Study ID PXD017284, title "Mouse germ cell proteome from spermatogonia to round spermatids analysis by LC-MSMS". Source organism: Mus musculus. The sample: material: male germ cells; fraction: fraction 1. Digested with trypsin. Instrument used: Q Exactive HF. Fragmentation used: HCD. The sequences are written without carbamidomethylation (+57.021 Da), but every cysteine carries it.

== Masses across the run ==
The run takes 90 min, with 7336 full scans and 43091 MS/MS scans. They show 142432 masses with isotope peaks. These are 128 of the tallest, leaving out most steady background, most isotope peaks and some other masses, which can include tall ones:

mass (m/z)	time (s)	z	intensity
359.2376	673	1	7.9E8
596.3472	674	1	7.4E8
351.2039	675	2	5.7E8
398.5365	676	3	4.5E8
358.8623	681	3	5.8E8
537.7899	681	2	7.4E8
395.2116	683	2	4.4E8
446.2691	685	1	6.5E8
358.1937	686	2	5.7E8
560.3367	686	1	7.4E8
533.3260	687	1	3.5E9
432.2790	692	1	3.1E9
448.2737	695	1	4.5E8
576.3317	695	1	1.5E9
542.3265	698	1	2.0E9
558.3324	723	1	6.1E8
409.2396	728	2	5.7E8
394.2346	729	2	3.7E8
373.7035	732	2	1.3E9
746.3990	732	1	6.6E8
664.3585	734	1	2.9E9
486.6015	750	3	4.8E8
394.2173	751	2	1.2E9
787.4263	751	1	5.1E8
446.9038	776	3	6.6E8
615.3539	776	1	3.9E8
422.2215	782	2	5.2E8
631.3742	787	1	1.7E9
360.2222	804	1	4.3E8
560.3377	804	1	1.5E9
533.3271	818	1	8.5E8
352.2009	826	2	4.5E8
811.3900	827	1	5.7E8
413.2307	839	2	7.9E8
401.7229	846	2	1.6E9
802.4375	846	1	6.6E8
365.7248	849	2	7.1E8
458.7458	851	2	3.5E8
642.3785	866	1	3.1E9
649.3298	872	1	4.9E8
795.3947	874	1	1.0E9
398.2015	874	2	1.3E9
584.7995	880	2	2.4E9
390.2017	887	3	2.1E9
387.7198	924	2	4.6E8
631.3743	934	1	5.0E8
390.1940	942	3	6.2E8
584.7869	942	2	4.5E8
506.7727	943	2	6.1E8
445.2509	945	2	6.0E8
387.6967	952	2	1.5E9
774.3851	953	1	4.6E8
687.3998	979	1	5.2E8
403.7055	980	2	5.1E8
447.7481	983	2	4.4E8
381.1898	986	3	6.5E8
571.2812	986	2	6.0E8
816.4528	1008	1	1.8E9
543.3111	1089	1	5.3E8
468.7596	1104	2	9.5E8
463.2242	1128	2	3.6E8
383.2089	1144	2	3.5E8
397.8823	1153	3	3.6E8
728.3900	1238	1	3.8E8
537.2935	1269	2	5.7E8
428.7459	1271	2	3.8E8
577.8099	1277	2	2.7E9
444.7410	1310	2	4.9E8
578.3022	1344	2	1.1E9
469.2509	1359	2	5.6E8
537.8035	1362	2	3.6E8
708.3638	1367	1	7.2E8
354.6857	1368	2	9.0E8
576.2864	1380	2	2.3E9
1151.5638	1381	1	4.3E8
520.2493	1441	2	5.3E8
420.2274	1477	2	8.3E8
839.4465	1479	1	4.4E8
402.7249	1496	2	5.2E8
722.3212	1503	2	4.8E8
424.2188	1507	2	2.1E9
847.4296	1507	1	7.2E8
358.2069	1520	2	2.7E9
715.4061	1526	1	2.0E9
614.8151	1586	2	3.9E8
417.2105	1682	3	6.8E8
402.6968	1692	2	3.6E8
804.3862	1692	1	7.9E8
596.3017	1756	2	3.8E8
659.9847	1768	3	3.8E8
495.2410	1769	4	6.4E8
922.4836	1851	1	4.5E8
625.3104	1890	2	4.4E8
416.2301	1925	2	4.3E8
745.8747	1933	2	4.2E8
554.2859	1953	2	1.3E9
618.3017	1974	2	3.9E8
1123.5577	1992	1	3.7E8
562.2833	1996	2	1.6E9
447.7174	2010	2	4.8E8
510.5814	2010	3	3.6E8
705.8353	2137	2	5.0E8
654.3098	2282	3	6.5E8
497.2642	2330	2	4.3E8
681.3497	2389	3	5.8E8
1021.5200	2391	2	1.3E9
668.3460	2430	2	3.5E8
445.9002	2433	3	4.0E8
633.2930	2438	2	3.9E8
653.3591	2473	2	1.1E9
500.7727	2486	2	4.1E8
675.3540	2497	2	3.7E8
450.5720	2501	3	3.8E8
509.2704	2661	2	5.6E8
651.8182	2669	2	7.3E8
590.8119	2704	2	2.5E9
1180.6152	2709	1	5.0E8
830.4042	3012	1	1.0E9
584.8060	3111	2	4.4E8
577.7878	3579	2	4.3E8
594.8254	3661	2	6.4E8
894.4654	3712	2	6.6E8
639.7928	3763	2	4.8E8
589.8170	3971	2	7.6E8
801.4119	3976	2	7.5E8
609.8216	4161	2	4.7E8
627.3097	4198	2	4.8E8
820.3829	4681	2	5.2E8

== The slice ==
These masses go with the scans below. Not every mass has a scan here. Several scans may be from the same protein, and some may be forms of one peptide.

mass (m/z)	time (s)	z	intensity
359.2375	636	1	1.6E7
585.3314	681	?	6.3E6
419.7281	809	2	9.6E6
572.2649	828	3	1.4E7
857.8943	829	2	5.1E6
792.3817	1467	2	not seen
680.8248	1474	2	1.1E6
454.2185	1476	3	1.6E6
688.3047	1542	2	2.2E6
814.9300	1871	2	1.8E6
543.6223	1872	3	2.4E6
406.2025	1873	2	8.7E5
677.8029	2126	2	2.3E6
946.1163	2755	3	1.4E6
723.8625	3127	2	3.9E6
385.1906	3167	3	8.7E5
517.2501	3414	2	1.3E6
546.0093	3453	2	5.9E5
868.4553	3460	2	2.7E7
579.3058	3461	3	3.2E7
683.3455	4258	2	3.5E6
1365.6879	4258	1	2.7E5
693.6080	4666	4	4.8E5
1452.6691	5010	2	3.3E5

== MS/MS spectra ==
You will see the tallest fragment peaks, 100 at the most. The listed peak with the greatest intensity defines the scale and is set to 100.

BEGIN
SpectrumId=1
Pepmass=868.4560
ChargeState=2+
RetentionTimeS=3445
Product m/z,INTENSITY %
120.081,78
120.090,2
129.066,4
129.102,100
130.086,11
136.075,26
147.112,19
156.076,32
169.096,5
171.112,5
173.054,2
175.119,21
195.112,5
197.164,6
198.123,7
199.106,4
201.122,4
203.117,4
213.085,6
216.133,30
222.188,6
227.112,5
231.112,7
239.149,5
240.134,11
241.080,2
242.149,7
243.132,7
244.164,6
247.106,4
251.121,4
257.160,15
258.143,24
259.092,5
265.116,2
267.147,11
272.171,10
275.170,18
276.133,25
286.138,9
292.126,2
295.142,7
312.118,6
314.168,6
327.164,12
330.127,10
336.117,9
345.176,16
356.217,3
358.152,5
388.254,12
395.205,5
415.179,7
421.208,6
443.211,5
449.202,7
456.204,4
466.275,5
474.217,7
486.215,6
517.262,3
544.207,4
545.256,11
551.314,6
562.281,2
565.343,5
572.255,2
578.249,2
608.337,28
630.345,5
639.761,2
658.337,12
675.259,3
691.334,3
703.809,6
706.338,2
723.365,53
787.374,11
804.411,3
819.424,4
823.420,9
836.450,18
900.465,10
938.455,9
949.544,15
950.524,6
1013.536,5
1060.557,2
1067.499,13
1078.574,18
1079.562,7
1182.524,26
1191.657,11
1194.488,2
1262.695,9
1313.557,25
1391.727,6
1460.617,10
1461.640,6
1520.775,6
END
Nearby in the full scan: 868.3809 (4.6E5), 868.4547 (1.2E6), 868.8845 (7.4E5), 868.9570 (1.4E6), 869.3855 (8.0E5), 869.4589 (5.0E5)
Assignments: 147.112: y1, 275.170: y2, 388.254: y3, 551.314: y4, 608.337: y5, 723.365: y6, 836.450: y7, 1078.574: y9, 1191.657: y10, 1262.695: y11, 1391.727: y12, 1520.775: y13, 216.133: b2, 345.176: b3, 474.217: b4, 545.256: b5, 658.337: b6, 787.374: b7, 900.465: b8, 129.102: y1-H2O, 130.086: y1-NH3, 257.160: y2-H2O, 258.143: y2-NH3, 706.338: y6-NH3, 819.424: y7-NH3, 1060.557: y9-H2O, 198.123: b2-H2O, 199.106: b2-NH3, 327.164: b3-H2O, 456.204: b4-H2O, 517.262: a5, 630.345: a6, 286.138: int IN[Deamidated]G, 312.118: int EEA-H2O, 314.168: int EAL, 330.127: int EEA, 336.117: int N[Deamidated]GY, 356.217: int LEL, 443.211: int EEAL, 449.202: int IN[Deamidated]GY, 136.075: imm Y
Peptide: SKEEALELIN[Deamidated]GYIQK (very high, 99%)
Source protein: Peptidyl-prolyl cis-trans isomerase NIMA-interacting 1 (Pin1, Q9QUR7)

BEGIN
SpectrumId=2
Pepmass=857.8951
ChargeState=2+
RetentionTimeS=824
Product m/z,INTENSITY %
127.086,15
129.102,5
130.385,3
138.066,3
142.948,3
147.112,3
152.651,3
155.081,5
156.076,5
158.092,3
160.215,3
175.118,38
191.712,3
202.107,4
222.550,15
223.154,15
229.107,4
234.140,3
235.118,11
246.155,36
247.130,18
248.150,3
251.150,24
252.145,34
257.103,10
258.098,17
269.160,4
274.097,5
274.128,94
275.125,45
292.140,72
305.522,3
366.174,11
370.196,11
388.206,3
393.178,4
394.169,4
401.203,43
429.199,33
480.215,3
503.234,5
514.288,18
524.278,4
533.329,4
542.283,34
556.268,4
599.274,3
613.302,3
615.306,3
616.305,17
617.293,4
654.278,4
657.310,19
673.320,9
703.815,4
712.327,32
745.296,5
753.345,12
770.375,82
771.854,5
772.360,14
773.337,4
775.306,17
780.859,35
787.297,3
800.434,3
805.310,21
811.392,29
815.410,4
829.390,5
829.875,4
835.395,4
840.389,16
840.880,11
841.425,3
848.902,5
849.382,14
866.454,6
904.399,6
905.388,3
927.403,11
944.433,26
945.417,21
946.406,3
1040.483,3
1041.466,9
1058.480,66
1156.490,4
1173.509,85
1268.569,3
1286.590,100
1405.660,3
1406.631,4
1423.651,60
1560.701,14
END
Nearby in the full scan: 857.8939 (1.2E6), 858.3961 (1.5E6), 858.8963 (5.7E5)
Assignments: 175.118: y1, 246.155: y2, 616.305: y6, 673.320: y7, 770.375: y8, 944.433: y10, 1058.480: y11, 1173.509: y12, 1286.590: y13, 1423.651: y14, 712.327: y14^2, 1560.701: y15, 780.859: y15^2, 829.390: y16^2, 155.081: b2, 292.140: b3, 429.199: b4, 542.283: b5, 657.310: b6, 945.417: b9, 158.092: y1-NH3, 599.274: y6-NH3, 1040.483: y11-H2O, 1041.466: y11-NH3, 1156.490: y12-NH3, 1268.569: y13-H2O, 1406.631: y14-NH3, 703.815: y14-NH3^2, 771.854: y15-H2O^2, 274.128: b3-H2O, 524.278: b5-H2O, 753.345: b7-H2O, 927.403: b9-H2O, 127.086: a2, 401.203: a4, 514.288: a5, 849.382: parent-NH3^2, 223.154: int HL-CO, 235.118: int PH, 247.130: int HH-CO, 251.150: int HL, 275.125: int HH, 366.174: int HLD, 388.206: int HHL, 480.215: int HLDN, 503.234: int HHLD
Peptide: GPHHLDNSSPGPGSEAR (very high, 99%)
Source protein: Ataxin-2-like protein (Atxn2l, Q7TQH0)

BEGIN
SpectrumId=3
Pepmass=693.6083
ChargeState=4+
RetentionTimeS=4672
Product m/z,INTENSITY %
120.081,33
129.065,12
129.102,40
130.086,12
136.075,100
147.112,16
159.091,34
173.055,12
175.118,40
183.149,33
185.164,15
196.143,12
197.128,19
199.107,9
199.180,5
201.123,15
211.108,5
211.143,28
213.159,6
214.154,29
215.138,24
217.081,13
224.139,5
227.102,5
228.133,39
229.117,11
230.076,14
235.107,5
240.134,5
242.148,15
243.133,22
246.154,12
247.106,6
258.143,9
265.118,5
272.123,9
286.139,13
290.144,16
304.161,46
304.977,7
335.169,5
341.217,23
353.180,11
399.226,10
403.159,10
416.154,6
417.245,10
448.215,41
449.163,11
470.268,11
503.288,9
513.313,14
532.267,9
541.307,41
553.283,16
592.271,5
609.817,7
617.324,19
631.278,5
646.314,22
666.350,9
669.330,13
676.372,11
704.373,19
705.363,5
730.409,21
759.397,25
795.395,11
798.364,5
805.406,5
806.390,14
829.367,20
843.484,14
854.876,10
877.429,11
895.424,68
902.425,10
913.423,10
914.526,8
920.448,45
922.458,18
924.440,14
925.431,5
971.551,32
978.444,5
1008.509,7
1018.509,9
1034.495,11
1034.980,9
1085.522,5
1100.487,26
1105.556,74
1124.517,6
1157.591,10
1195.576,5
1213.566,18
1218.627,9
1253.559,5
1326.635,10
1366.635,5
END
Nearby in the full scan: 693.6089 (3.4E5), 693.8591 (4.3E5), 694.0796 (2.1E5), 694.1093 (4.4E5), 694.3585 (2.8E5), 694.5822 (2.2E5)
Assignments: 175.118: y1, 304.161: y2, 532.267: y4, 669.330: y5, 335.169: y5^2, 798.364: y6, 895.424: y7, 448.215: y7^2, 1008.509: y8, 1105.556: y9, 553.283: y9^2, 1218.627: y10, 609.817: y10^2, 470.268: b4, 829.367: b7, 1100.487: b10, 1213.566: b11, 1326.635: b12, 272.123: int VDG, 286.139: int DGL, 341.217: int LVQ, 592.271: int PEHID
Peptide: KLNNDEN[Deamidated]VDGLLVQLPLPEHIDER (moderate, 75%); else KLN[Deamidated]NDENVDGLLVQLPLPEHIDER (very low, 10%); else KLNN[Deamidated]DENVDGLLVQLPLPEHIDER (very low, 10%)
The site of the modification is ambiguous.
Source protein: Bifunctional methylenetetrahydrofolate dehydrogenase/cyclohydrolase, mitochondrial (Mthfd2, P18155)

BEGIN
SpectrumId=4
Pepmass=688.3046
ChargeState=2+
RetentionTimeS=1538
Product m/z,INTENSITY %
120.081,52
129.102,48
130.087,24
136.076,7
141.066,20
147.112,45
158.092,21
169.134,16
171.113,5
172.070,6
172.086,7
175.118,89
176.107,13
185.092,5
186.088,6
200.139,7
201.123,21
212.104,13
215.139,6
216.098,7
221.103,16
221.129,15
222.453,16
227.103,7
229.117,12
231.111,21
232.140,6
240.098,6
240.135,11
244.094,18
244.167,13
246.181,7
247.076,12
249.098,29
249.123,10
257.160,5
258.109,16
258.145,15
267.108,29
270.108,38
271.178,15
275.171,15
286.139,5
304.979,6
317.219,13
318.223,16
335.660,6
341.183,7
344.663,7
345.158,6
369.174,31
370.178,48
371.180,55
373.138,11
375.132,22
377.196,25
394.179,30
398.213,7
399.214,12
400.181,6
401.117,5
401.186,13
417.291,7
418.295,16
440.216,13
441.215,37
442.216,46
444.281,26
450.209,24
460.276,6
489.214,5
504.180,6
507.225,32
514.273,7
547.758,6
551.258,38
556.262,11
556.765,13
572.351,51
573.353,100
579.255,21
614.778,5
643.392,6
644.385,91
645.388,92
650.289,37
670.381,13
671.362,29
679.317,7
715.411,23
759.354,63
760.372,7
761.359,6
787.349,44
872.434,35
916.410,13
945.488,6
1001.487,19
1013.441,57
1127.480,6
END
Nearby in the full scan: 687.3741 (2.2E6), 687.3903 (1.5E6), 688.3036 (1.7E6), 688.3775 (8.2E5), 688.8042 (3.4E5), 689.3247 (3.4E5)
Assignments: 175.118: y1, 232.140: y2, 450.209: y4, 551.258: y5, 344.663: y6^2, 759.354: y7, 872.434: y8, 1001.487: y9, 247.076: b2, 375.132: b3, 504.180: b4, 1013.441: b9, 507.225: b9^2, 158.092: y1-NH3, 335.660: y6-H2O^2, 371.180: y7-H2O^2, 556.262: y10-H2O^2, 556.765: y10-NH3^2, 679.317: parent-H2O^2, 373.138: int DQE
Peptide: MDQELAHTSMGR (very high, 99%)
Source protein: Protein ecdysoneless homolog (Ecd, Q9CS74)

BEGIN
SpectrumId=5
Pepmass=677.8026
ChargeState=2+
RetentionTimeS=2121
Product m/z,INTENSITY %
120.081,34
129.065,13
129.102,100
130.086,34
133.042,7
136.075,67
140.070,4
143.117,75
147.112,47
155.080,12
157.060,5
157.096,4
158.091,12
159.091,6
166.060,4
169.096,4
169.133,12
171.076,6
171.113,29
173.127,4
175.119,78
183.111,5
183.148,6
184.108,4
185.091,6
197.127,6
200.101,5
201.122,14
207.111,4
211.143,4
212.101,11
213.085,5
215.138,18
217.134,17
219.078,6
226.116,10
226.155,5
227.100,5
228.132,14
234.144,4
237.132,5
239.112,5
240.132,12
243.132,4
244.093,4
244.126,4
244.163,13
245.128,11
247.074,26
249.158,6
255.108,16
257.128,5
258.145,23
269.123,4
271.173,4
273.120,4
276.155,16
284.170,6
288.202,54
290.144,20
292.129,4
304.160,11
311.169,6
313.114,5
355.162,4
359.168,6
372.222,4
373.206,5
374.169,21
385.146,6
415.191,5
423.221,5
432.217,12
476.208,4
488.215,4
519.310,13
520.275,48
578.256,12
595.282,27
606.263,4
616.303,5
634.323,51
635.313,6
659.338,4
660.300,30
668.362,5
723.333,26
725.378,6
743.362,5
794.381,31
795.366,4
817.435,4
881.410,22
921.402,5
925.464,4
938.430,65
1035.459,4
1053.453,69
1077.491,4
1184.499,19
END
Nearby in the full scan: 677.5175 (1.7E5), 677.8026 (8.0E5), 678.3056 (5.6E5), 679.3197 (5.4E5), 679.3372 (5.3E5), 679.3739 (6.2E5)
Assignments: 175.119: y1, 304.160: y2, 432.217: y3, 595.282: y4, 723.333: y5, 794.381: y6, 881.410: y7, 938.430: y8, 1053.453: y9, 1184.499: y10, 171.113: b2, 158.091: y1-NH3, 415.191: y3-NH3, 578.256: y4-NH3, 921.402: y8-NH3, 143.117: a2, 136.075: imm Y
Peptide: GLMDGSAQYQER (very high, 99%)
Source protein: Protein ecdysoneless homolog (Ecd, Q9CS74)

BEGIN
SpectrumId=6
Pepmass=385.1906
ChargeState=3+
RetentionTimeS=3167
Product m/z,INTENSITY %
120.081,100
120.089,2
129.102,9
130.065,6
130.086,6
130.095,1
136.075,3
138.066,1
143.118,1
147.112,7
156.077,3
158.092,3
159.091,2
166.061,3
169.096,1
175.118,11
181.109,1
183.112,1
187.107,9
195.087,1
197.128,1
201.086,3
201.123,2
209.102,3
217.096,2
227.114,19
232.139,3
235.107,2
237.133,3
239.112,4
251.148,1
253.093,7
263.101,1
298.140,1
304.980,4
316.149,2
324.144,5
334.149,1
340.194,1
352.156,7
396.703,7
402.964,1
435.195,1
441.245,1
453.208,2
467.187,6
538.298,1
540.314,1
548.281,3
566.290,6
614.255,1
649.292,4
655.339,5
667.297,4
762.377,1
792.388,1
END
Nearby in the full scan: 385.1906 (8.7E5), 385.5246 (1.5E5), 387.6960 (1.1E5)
Assignments: 227.114: y2, 340.194: y3, 441.245: y4, 540.314: y5, 655.339: y6, 396.703: y7^2, 263.101: b2, 614.255: b5, 209.102: y2-H2O, 235.107: a2, 183.112: int VT-H2O, 201.123: int VT, 237.133: int VH, 251.148: int LH, 253.093: int HD, 298.140: int DVT-H2O, 316.149: int DVT, 453.208: int HDVT, 467.187: int DVHD, 120.081: imm F
Peptide: FDVHDVTLHA (very high, 99%)
Source protein: Elongation factor 2 (Eef2, P58252)

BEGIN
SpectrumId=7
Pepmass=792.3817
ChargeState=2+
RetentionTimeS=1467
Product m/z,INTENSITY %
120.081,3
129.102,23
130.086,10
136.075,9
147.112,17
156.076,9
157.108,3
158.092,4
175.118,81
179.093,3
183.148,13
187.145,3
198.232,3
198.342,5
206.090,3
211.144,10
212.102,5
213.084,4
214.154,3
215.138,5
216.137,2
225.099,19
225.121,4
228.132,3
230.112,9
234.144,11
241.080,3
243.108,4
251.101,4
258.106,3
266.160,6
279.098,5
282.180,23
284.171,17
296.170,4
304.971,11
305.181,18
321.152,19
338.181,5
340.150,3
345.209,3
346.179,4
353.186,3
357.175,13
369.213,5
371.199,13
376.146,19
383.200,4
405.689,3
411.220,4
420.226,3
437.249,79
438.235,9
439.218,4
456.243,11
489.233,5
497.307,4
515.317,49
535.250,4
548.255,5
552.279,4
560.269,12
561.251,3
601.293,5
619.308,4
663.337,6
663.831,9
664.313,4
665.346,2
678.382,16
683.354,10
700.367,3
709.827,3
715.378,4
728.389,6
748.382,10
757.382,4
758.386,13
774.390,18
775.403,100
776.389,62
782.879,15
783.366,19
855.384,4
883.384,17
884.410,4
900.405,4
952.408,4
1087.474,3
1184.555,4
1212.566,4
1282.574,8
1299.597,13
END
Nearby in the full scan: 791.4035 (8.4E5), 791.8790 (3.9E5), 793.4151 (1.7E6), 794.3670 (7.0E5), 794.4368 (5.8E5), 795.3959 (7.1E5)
Assignments: none
Peptide: unknown

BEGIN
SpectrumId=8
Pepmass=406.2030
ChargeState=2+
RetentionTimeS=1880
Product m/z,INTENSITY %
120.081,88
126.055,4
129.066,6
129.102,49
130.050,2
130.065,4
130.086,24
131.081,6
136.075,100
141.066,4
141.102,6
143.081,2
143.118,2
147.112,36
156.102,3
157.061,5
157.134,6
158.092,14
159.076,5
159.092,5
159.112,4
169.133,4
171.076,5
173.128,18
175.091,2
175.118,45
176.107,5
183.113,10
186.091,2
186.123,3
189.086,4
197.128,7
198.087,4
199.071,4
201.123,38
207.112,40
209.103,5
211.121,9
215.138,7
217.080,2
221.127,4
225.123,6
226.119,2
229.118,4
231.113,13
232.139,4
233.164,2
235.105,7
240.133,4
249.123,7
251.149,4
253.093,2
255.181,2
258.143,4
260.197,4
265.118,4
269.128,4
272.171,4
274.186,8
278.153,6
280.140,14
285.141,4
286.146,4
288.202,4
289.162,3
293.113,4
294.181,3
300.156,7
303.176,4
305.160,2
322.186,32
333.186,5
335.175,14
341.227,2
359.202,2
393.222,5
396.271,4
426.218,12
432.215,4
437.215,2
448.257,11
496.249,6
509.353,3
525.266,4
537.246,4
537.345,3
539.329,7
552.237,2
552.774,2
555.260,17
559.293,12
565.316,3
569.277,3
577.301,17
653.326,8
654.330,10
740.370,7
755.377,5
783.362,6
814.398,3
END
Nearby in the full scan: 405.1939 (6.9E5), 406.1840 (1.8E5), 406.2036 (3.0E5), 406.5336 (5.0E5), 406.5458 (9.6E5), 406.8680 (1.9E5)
Assignments: 147.112: y1, 278.153: y2, 335.175: y3, 448.257: y4, 577.301: y5, 740.370: y6, 235.105: b2, 129.102: y1-H2O, 130.086: y1-NH3, 559.293: y5-H2O, 207.112: a2, 300.156: int ELG, 136.075: imm Y
Peptide: AYELGMK (very high, 99%)
Source protein: Protein ecdysoneless homolog (Ecd, Q9CS74)

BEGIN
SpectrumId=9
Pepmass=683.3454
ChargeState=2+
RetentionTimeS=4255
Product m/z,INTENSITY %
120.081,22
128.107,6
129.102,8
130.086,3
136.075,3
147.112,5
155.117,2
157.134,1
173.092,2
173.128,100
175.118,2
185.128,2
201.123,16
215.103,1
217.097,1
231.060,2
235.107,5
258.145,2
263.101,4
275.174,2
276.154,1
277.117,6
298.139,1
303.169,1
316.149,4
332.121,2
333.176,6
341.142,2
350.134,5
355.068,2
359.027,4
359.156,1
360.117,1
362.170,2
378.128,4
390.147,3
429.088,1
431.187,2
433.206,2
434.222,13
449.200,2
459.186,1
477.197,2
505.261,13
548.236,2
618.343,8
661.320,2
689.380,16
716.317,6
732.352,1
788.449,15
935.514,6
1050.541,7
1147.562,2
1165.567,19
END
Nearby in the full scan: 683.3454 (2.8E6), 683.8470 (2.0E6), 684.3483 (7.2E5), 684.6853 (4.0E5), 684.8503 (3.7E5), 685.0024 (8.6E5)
Assignments: 147.112: y1, 276.154: y2, 333.176: y3, 434.222: y4, 505.261: y5, 618.343: y6, 689.380: y7, 788.449: y8, 935.514: y9, 1050.541: y10, 1165.567: y11, 201.123: b2, 316.149: b3, 129.102: y1-H2O, 130.086: y1-NH3, 258.145: y2-H2O, 1147.562: y11-H2O, 298.139: b3-H2O, 173.128: a2, 157.134: int AL-CO, 173.092: int AT, 185.128: int AL, 215.103: int VD, 231.060: int DN[Deamidated], 235.107: int N[Deamidated]F-CO, 263.101: int N[Deamidated]F, 359.156: int ATGE, 362.170: int N[Deamidated]FV, 378.128: int DN[Deamidated]F, 433.206: int N[Deamidated]FVA, 477.197: int VDN[Deamidated]F, 120.081: imm F
Peptide: TVDN[Deamidated]FVALATGEK (very high, 99%)
Source protein: Peptidyl-prolyl cis-trans isomerase B (Ppib, P24369)

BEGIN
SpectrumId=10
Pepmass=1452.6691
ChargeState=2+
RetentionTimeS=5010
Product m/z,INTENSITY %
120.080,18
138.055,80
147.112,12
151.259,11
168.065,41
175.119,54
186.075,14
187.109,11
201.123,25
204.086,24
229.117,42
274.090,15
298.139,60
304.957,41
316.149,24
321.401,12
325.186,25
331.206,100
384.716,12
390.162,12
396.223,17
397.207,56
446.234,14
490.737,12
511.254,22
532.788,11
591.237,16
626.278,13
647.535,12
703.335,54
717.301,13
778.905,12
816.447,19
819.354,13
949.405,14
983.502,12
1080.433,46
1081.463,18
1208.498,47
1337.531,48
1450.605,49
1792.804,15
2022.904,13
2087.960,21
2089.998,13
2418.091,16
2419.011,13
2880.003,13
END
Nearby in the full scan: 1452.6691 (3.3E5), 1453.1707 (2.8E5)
Assignments: 175.119: y1, 331.206: y3, 446.234: y4, 703.335: y6, 949.405: y8, 1080.433: y9, 1208.498: y10, 1337.531: y11, 1450.605: y12, 1792.804: y15, 2022.904: y17, 2418.091: y21, 229.117: b2, 316.149: b3, 298.139: b3-H2O, 397.207: b4-H2O, 201.123: a2, 325.186: int PLN, 396.223: int APLN, 626.278: int PLNADD
Peptide: DISVAPLNADDQTLLEQMMDQEDGVR via the M+1 peak (very high, 99%)
Source protein: Solute carrier family 53 member 1 (Xpr1, Q9Z0U0)

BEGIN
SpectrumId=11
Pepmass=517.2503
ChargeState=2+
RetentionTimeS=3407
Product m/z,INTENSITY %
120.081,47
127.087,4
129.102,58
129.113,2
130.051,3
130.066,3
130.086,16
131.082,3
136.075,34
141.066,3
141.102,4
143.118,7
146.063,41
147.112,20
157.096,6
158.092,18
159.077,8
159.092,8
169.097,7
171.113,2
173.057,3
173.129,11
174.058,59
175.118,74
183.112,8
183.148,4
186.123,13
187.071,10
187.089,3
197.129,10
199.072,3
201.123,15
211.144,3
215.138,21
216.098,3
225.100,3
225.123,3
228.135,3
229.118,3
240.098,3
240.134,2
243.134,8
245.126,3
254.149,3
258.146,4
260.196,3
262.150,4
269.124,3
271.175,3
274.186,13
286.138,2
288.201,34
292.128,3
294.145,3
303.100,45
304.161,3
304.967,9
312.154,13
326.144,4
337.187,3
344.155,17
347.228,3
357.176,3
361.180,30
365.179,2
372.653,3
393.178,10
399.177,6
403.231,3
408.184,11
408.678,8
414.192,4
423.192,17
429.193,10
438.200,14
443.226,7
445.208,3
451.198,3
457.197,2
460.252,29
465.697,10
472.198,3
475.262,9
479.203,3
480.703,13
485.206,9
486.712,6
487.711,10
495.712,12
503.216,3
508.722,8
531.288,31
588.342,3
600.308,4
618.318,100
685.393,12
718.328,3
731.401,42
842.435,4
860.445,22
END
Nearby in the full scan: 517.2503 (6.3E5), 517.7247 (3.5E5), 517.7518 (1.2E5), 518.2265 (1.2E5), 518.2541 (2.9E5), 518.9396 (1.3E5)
Assignments: 175.118: y1, 304.161: y2, 361.180: y3, 460.252: y4, 531.288: y5, 618.318: y6, 731.401: y7, 860.445: y8, 174.058: b1, 303.100: b2, 503.216: b4, 158.092: y1-NH3, 344.155: y3-NH3, 443.226: y4-NH3, 600.308: y6-H2O, 842.435: y8-H2O, 485.206: b4-H2O, 146.063: a1, 129.102: int VG-CO, 131.082: int SA-CO, 141.066: int SA-H2O, 143.118: int AV-CO, 157.096: int VG, 159.077: int SA, 171.113: int AV, 173.129: int LS-CO, 183.112: int LS-H2O, 187.071: int GE, 201.123: int LS, 215.138: int EL-CO, 225.123: int EL-H2O, 228.135: int AVG, 240.134: int SAV-H2O, 243.134: int EL, 258.146: int SAV, 286.138: int VGE, 357.176: int AVGE, 129.113: imm R
Peptide: [Acetyl]-MELSAVGER (very high, 99%)
Source protein: Chromobox protein homolog 8 (Cbx8, Q9QXV1) (or a close relative)

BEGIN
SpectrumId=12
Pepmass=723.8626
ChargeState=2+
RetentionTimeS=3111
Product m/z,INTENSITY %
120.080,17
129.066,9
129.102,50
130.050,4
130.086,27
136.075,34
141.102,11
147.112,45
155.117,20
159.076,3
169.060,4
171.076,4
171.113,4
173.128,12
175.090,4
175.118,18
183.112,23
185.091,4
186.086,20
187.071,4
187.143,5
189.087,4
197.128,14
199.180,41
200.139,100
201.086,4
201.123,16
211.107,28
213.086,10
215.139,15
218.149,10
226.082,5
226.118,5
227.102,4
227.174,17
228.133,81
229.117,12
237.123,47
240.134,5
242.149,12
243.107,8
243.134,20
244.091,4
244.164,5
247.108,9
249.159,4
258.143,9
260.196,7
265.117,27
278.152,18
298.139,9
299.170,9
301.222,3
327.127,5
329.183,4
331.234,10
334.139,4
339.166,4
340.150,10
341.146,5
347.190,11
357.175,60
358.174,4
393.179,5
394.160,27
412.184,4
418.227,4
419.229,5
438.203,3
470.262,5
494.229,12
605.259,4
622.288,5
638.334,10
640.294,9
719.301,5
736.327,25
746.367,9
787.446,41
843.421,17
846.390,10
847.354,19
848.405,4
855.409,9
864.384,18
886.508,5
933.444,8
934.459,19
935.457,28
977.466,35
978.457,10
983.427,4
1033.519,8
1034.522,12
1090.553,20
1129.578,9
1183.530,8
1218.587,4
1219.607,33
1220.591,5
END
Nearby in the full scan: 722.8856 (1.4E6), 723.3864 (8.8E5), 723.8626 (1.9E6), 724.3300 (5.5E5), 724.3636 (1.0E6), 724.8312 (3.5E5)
Assignments: 147.112: y1, 278.152: y2, 393.179: y3, 494.229: y4, 622.288: y5, 736.327: y6, 864.384: y7, 977.466: y8, 1090.553: y9, 228.133: b2, 357.175: b3, 470.262: b4, 129.102: y1-H2O, 130.086: y1-NH3, 605.259: y5-NH3, 719.301: y6-NH3, 847.354: y7-NH3, 211.107: b2-NH3, 339.166: b3-H2O, 340.150: b3-NH3, 200.139: a2, 329.183: a3
Peptide: NLEILQNQTDMK (very high, 99%)
Source protein: DNA mismatch repair protein (Msh3, A0A087WQ16)

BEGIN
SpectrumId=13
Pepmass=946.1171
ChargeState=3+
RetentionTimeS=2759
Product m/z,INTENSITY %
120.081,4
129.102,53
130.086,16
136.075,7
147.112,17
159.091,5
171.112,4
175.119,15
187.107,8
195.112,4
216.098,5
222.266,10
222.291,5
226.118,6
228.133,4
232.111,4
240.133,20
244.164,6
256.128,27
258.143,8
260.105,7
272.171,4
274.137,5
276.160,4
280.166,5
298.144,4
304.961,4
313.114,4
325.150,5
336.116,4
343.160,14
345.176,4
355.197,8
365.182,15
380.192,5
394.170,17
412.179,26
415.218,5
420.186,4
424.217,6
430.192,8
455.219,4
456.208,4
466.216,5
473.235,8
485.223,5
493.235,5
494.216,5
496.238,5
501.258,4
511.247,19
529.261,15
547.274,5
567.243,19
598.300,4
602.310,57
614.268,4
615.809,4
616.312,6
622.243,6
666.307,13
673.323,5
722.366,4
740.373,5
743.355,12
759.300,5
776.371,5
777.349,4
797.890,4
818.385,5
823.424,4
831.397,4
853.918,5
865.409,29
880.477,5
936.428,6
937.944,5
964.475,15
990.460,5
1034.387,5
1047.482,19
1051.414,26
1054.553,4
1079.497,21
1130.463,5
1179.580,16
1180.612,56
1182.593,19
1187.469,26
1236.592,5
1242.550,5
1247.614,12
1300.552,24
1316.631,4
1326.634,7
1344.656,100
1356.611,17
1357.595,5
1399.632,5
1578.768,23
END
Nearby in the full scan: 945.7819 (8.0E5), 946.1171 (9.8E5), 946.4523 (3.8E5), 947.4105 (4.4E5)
Assignments: 147.112: y1, 365.182: y3, 567.243: y5, 666.307: y6, 865.409: y8, 964.475: y9, 1079.497: y10, 1242.550: y11, 1356.611: y12, 258.143: b2, 345.176: b3, 473.235: b4, 740.373: b13^2, 936.428: b16^2, 129.102: y1-H2O, 130.086: y1-NH3, 325.150: y6-NH3^2, 776.371: y7-H2O, 777.349: y7-NH3, 1047.482: y18-H2O^2, 240.133: b2-H2O, 455.219: b4-H2O, 456.208: b4-NH3, 380.192: int QPGP, 430.192: int QVSD, 136.075: imm Y
Peptide: KESQPGPQKEELQNYDVAQVSDSMK via the M+1 peak (very high, 98%)
Source protein: Protein ecdysoneless homolog (Ecd, Q9CS74)

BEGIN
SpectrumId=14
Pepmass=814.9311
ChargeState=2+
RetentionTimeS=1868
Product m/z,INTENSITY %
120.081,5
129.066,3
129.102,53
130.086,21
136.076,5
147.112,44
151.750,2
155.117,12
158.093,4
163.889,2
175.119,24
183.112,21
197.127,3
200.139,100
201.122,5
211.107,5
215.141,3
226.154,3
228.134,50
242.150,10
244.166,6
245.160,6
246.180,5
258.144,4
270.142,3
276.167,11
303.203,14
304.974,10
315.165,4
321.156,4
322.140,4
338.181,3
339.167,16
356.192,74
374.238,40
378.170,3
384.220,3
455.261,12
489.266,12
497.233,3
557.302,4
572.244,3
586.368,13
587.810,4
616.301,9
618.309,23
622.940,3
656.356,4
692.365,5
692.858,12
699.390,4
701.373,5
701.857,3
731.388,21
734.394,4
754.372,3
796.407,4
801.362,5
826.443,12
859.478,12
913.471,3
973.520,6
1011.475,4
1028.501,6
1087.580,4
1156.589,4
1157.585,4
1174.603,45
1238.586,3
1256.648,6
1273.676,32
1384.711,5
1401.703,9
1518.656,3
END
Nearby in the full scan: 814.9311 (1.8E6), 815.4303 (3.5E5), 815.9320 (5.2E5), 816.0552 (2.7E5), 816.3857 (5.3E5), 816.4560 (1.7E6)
Assignments: 147.112: y1, 246.180: y2, 303.203: y3, 374.238: y4, 489.266: y5, 618.309: y6, 731.388: y7, 859.478: y8, 973.520: y9, 1087.580: y10, 1174.603: y11, 587.810: y11^2, 1273.676: y12, 701.373: y13^2, 228.134: b2, 356.192: b3, 455.261: b4, 129.102: y1-H2O, 130.086: y1-NH3, 1156.589: y11-H2O, 1157.585: y11-NH3, 1256.648: y12-NH3, 1384.711: y13-NH3, 692.365: y13-H2O^2, 692.858: y13-NH3^2, 211.107: b2-NH3, 338.181: b3-H2O, 339.167: b3-NH3, 1238.586: b11-NH3, 200.139: a2, 129.066: int AG, 242.150: int LQ, 315.165: int QVS
Peptide: NLQVSNNKIEDAGVK (very high, 99%)
Source protein: NACHT, LRR and PYD domains-containing protein 4C (Nlrp4c, Q3TKR3)

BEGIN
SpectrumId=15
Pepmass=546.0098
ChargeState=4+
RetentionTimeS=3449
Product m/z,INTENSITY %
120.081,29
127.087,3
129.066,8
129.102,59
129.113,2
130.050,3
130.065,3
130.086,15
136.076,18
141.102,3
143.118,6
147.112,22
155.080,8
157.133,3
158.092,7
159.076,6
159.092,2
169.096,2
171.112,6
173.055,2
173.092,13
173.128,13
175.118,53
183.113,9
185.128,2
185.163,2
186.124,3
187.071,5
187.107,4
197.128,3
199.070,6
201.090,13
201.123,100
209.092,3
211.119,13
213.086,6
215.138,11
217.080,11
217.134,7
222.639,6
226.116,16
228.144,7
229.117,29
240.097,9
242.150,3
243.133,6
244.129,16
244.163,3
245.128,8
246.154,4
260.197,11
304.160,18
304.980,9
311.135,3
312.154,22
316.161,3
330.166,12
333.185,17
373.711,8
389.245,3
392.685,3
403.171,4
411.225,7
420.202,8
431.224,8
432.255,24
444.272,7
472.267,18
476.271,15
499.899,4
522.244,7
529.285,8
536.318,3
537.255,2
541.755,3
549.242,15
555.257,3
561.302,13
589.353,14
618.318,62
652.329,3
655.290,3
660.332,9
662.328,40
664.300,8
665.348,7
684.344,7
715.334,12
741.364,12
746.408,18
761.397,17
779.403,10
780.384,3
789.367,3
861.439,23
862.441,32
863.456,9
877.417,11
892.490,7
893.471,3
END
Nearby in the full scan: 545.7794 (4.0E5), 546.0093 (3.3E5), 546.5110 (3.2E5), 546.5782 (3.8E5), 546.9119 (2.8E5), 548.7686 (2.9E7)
Assignments: 175.118: y1, 246.154: y2, 333.185: y3, 432.255: y4, 561.302: y5, 618.318: y6, 746.408: y7, 373.711: y7^2, 861.439: y8, 431.224: y8^2, 664.300: y12^2, 499.899: y14^3, 228.144: b2, 472.267: b4, 684.344: b6, 741.364: b7, 158.092: y1-NH3, 316.161: y3-NH3, 655.290: y12-H2O^2, 211.119: b2-NH3, 444.272: a4, 541.755: parent-NH3^4, 242.150: int GLA, 120.081: imm F, 129.113: imm R
Peptide: ARPFPDGLAEDIDKGEVSAR plus a calcium ion in place of two protons (+37.947 Da), site not determined (high, 90%)
Source protein: Elongation factor 2 (Eef2, P58252)

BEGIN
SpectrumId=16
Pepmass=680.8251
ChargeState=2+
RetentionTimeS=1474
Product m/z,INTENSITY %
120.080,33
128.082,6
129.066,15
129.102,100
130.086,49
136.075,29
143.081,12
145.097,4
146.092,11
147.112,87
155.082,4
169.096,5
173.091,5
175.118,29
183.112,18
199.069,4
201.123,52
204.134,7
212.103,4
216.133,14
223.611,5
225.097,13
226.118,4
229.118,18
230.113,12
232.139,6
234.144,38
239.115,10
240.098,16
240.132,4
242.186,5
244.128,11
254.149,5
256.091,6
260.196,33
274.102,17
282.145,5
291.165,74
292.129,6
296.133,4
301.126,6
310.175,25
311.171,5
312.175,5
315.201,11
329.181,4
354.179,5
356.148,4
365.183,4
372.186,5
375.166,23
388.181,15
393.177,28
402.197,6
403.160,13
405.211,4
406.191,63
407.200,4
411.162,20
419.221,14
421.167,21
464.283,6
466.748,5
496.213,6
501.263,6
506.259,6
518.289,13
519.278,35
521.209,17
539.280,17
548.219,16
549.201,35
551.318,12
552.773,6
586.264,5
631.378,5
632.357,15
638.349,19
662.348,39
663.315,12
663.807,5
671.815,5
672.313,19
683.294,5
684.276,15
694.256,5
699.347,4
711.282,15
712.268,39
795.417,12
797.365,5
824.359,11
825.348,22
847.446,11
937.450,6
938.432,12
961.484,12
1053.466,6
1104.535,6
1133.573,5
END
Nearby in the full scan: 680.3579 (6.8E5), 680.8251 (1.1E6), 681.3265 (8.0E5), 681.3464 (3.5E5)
Assignments: 147.112: y1, 234.144: y2, 291.165: y3, 406.191: y4, 519.278: y5, 632.357: y6, 795.417: y7, 466.748: y8^2, 1104.535: y10, 552.773: y10^2, 129.102: y1-H2O, 130.086: y1-NH3, 216.133: y2-H2O, 388.181: y4-H2O, 501.263: y5-H2O, 239.115: b2-H2O, 240.098: b2-NH3, 296.133: b3-H2O, 411.162: b4-H2O, 548.219: b5-H2O, 549.201: b5-NH3, 711.282: b6-H2O, 712.268: b6-NH3, 356.148: b6-H2O^2, 824.359: b7-H2O, 825.348: b7-NH3, 937.450: b8-H2O, 938.432: b8-NH3, 1053.466: b9-NH3, 671.815: parent-H2O^2, 672.313: parent-NH3^2, 201.123: int LN[Deamidated]-CO, 229.118: int LN[Deamidated], 301.126: int HY, 136.075: imm Y
Peptide: QQGDHYILN[Deamidated]GSK (very high, 99%)
Source protein: Isobutyryl-CoA dehydrogenase, mitochondrial (Acad8, Q9D7B6)

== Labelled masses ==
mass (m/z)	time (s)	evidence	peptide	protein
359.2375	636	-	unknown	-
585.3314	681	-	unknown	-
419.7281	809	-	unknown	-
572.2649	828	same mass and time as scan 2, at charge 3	GPHHLDNSSPGPGSEAR	Atxn2l
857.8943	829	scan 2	GPHHLDNSSPGPGSEAR	Atxn2l
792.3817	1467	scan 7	unknown	-
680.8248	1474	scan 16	QQGDHYILN[Deamidated]GSK	Acad8
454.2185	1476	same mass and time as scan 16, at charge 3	QQGDHYILN[Deamidated]GSK	Acad8
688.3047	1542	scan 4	MDQELAHTSMGR	Ecd
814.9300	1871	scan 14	NLQVSNNKIEDAGVK	Nlrp4c
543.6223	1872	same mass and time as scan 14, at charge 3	NLQVSNNKIEDAGVK	Nlrp4c
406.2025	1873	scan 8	AYELGMK	Ecd
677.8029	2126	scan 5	GLMDGSAQYQER	Ecd
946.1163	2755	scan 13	KESQPGPQKEELQNYDVAQVSDSMK via the M+1 peak	Ecd
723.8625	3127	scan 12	NLEILQNQTDMK	Msh3
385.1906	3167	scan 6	FDVHDVTLHA	Eef2
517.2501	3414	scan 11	[Acetyl]-MELSAVGER	Cbx8 (or a close relative)
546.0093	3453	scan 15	ARPFPDGLAEDIDKGEVSAR and a calcium ion in place of two protons (+37.947 Da), position not fixed by the fragments	Eef2
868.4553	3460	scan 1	SKEEALELIN[Deamidated]GYIQK	Pin1
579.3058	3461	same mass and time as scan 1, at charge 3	SKEEALELIN[Deamidated]GYIQK	Pin1
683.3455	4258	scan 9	TVDN[Deamidated]FVALATGEK	Ppib
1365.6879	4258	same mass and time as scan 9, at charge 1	TVDN[Deamidated]FVALATGEK	Ppib
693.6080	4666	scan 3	KLNNDEN[Deamidated]VDGLLVQLPLPEHIDER (site uncertain)	Mthfd2
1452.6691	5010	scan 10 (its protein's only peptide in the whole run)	DISVAPLNADDQTLLEQMMDQEDGVR via the M+1 peak	Xpr1 (rests on one peptide)

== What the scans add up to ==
- Scans 4, 5, 8 and 13: 4 peptides of Protein ecdysoneless homolog (Ecd, Q9CS74). These scans cover residues 297-303, 348-359, 434-458 and 547-558 of its 641 residues.
- Scans 6 and 15: 2 peptides of Elongation factor 2 (Eef2, P58252). These scans cover residues 606-625 and 702-711 of its 858 residues.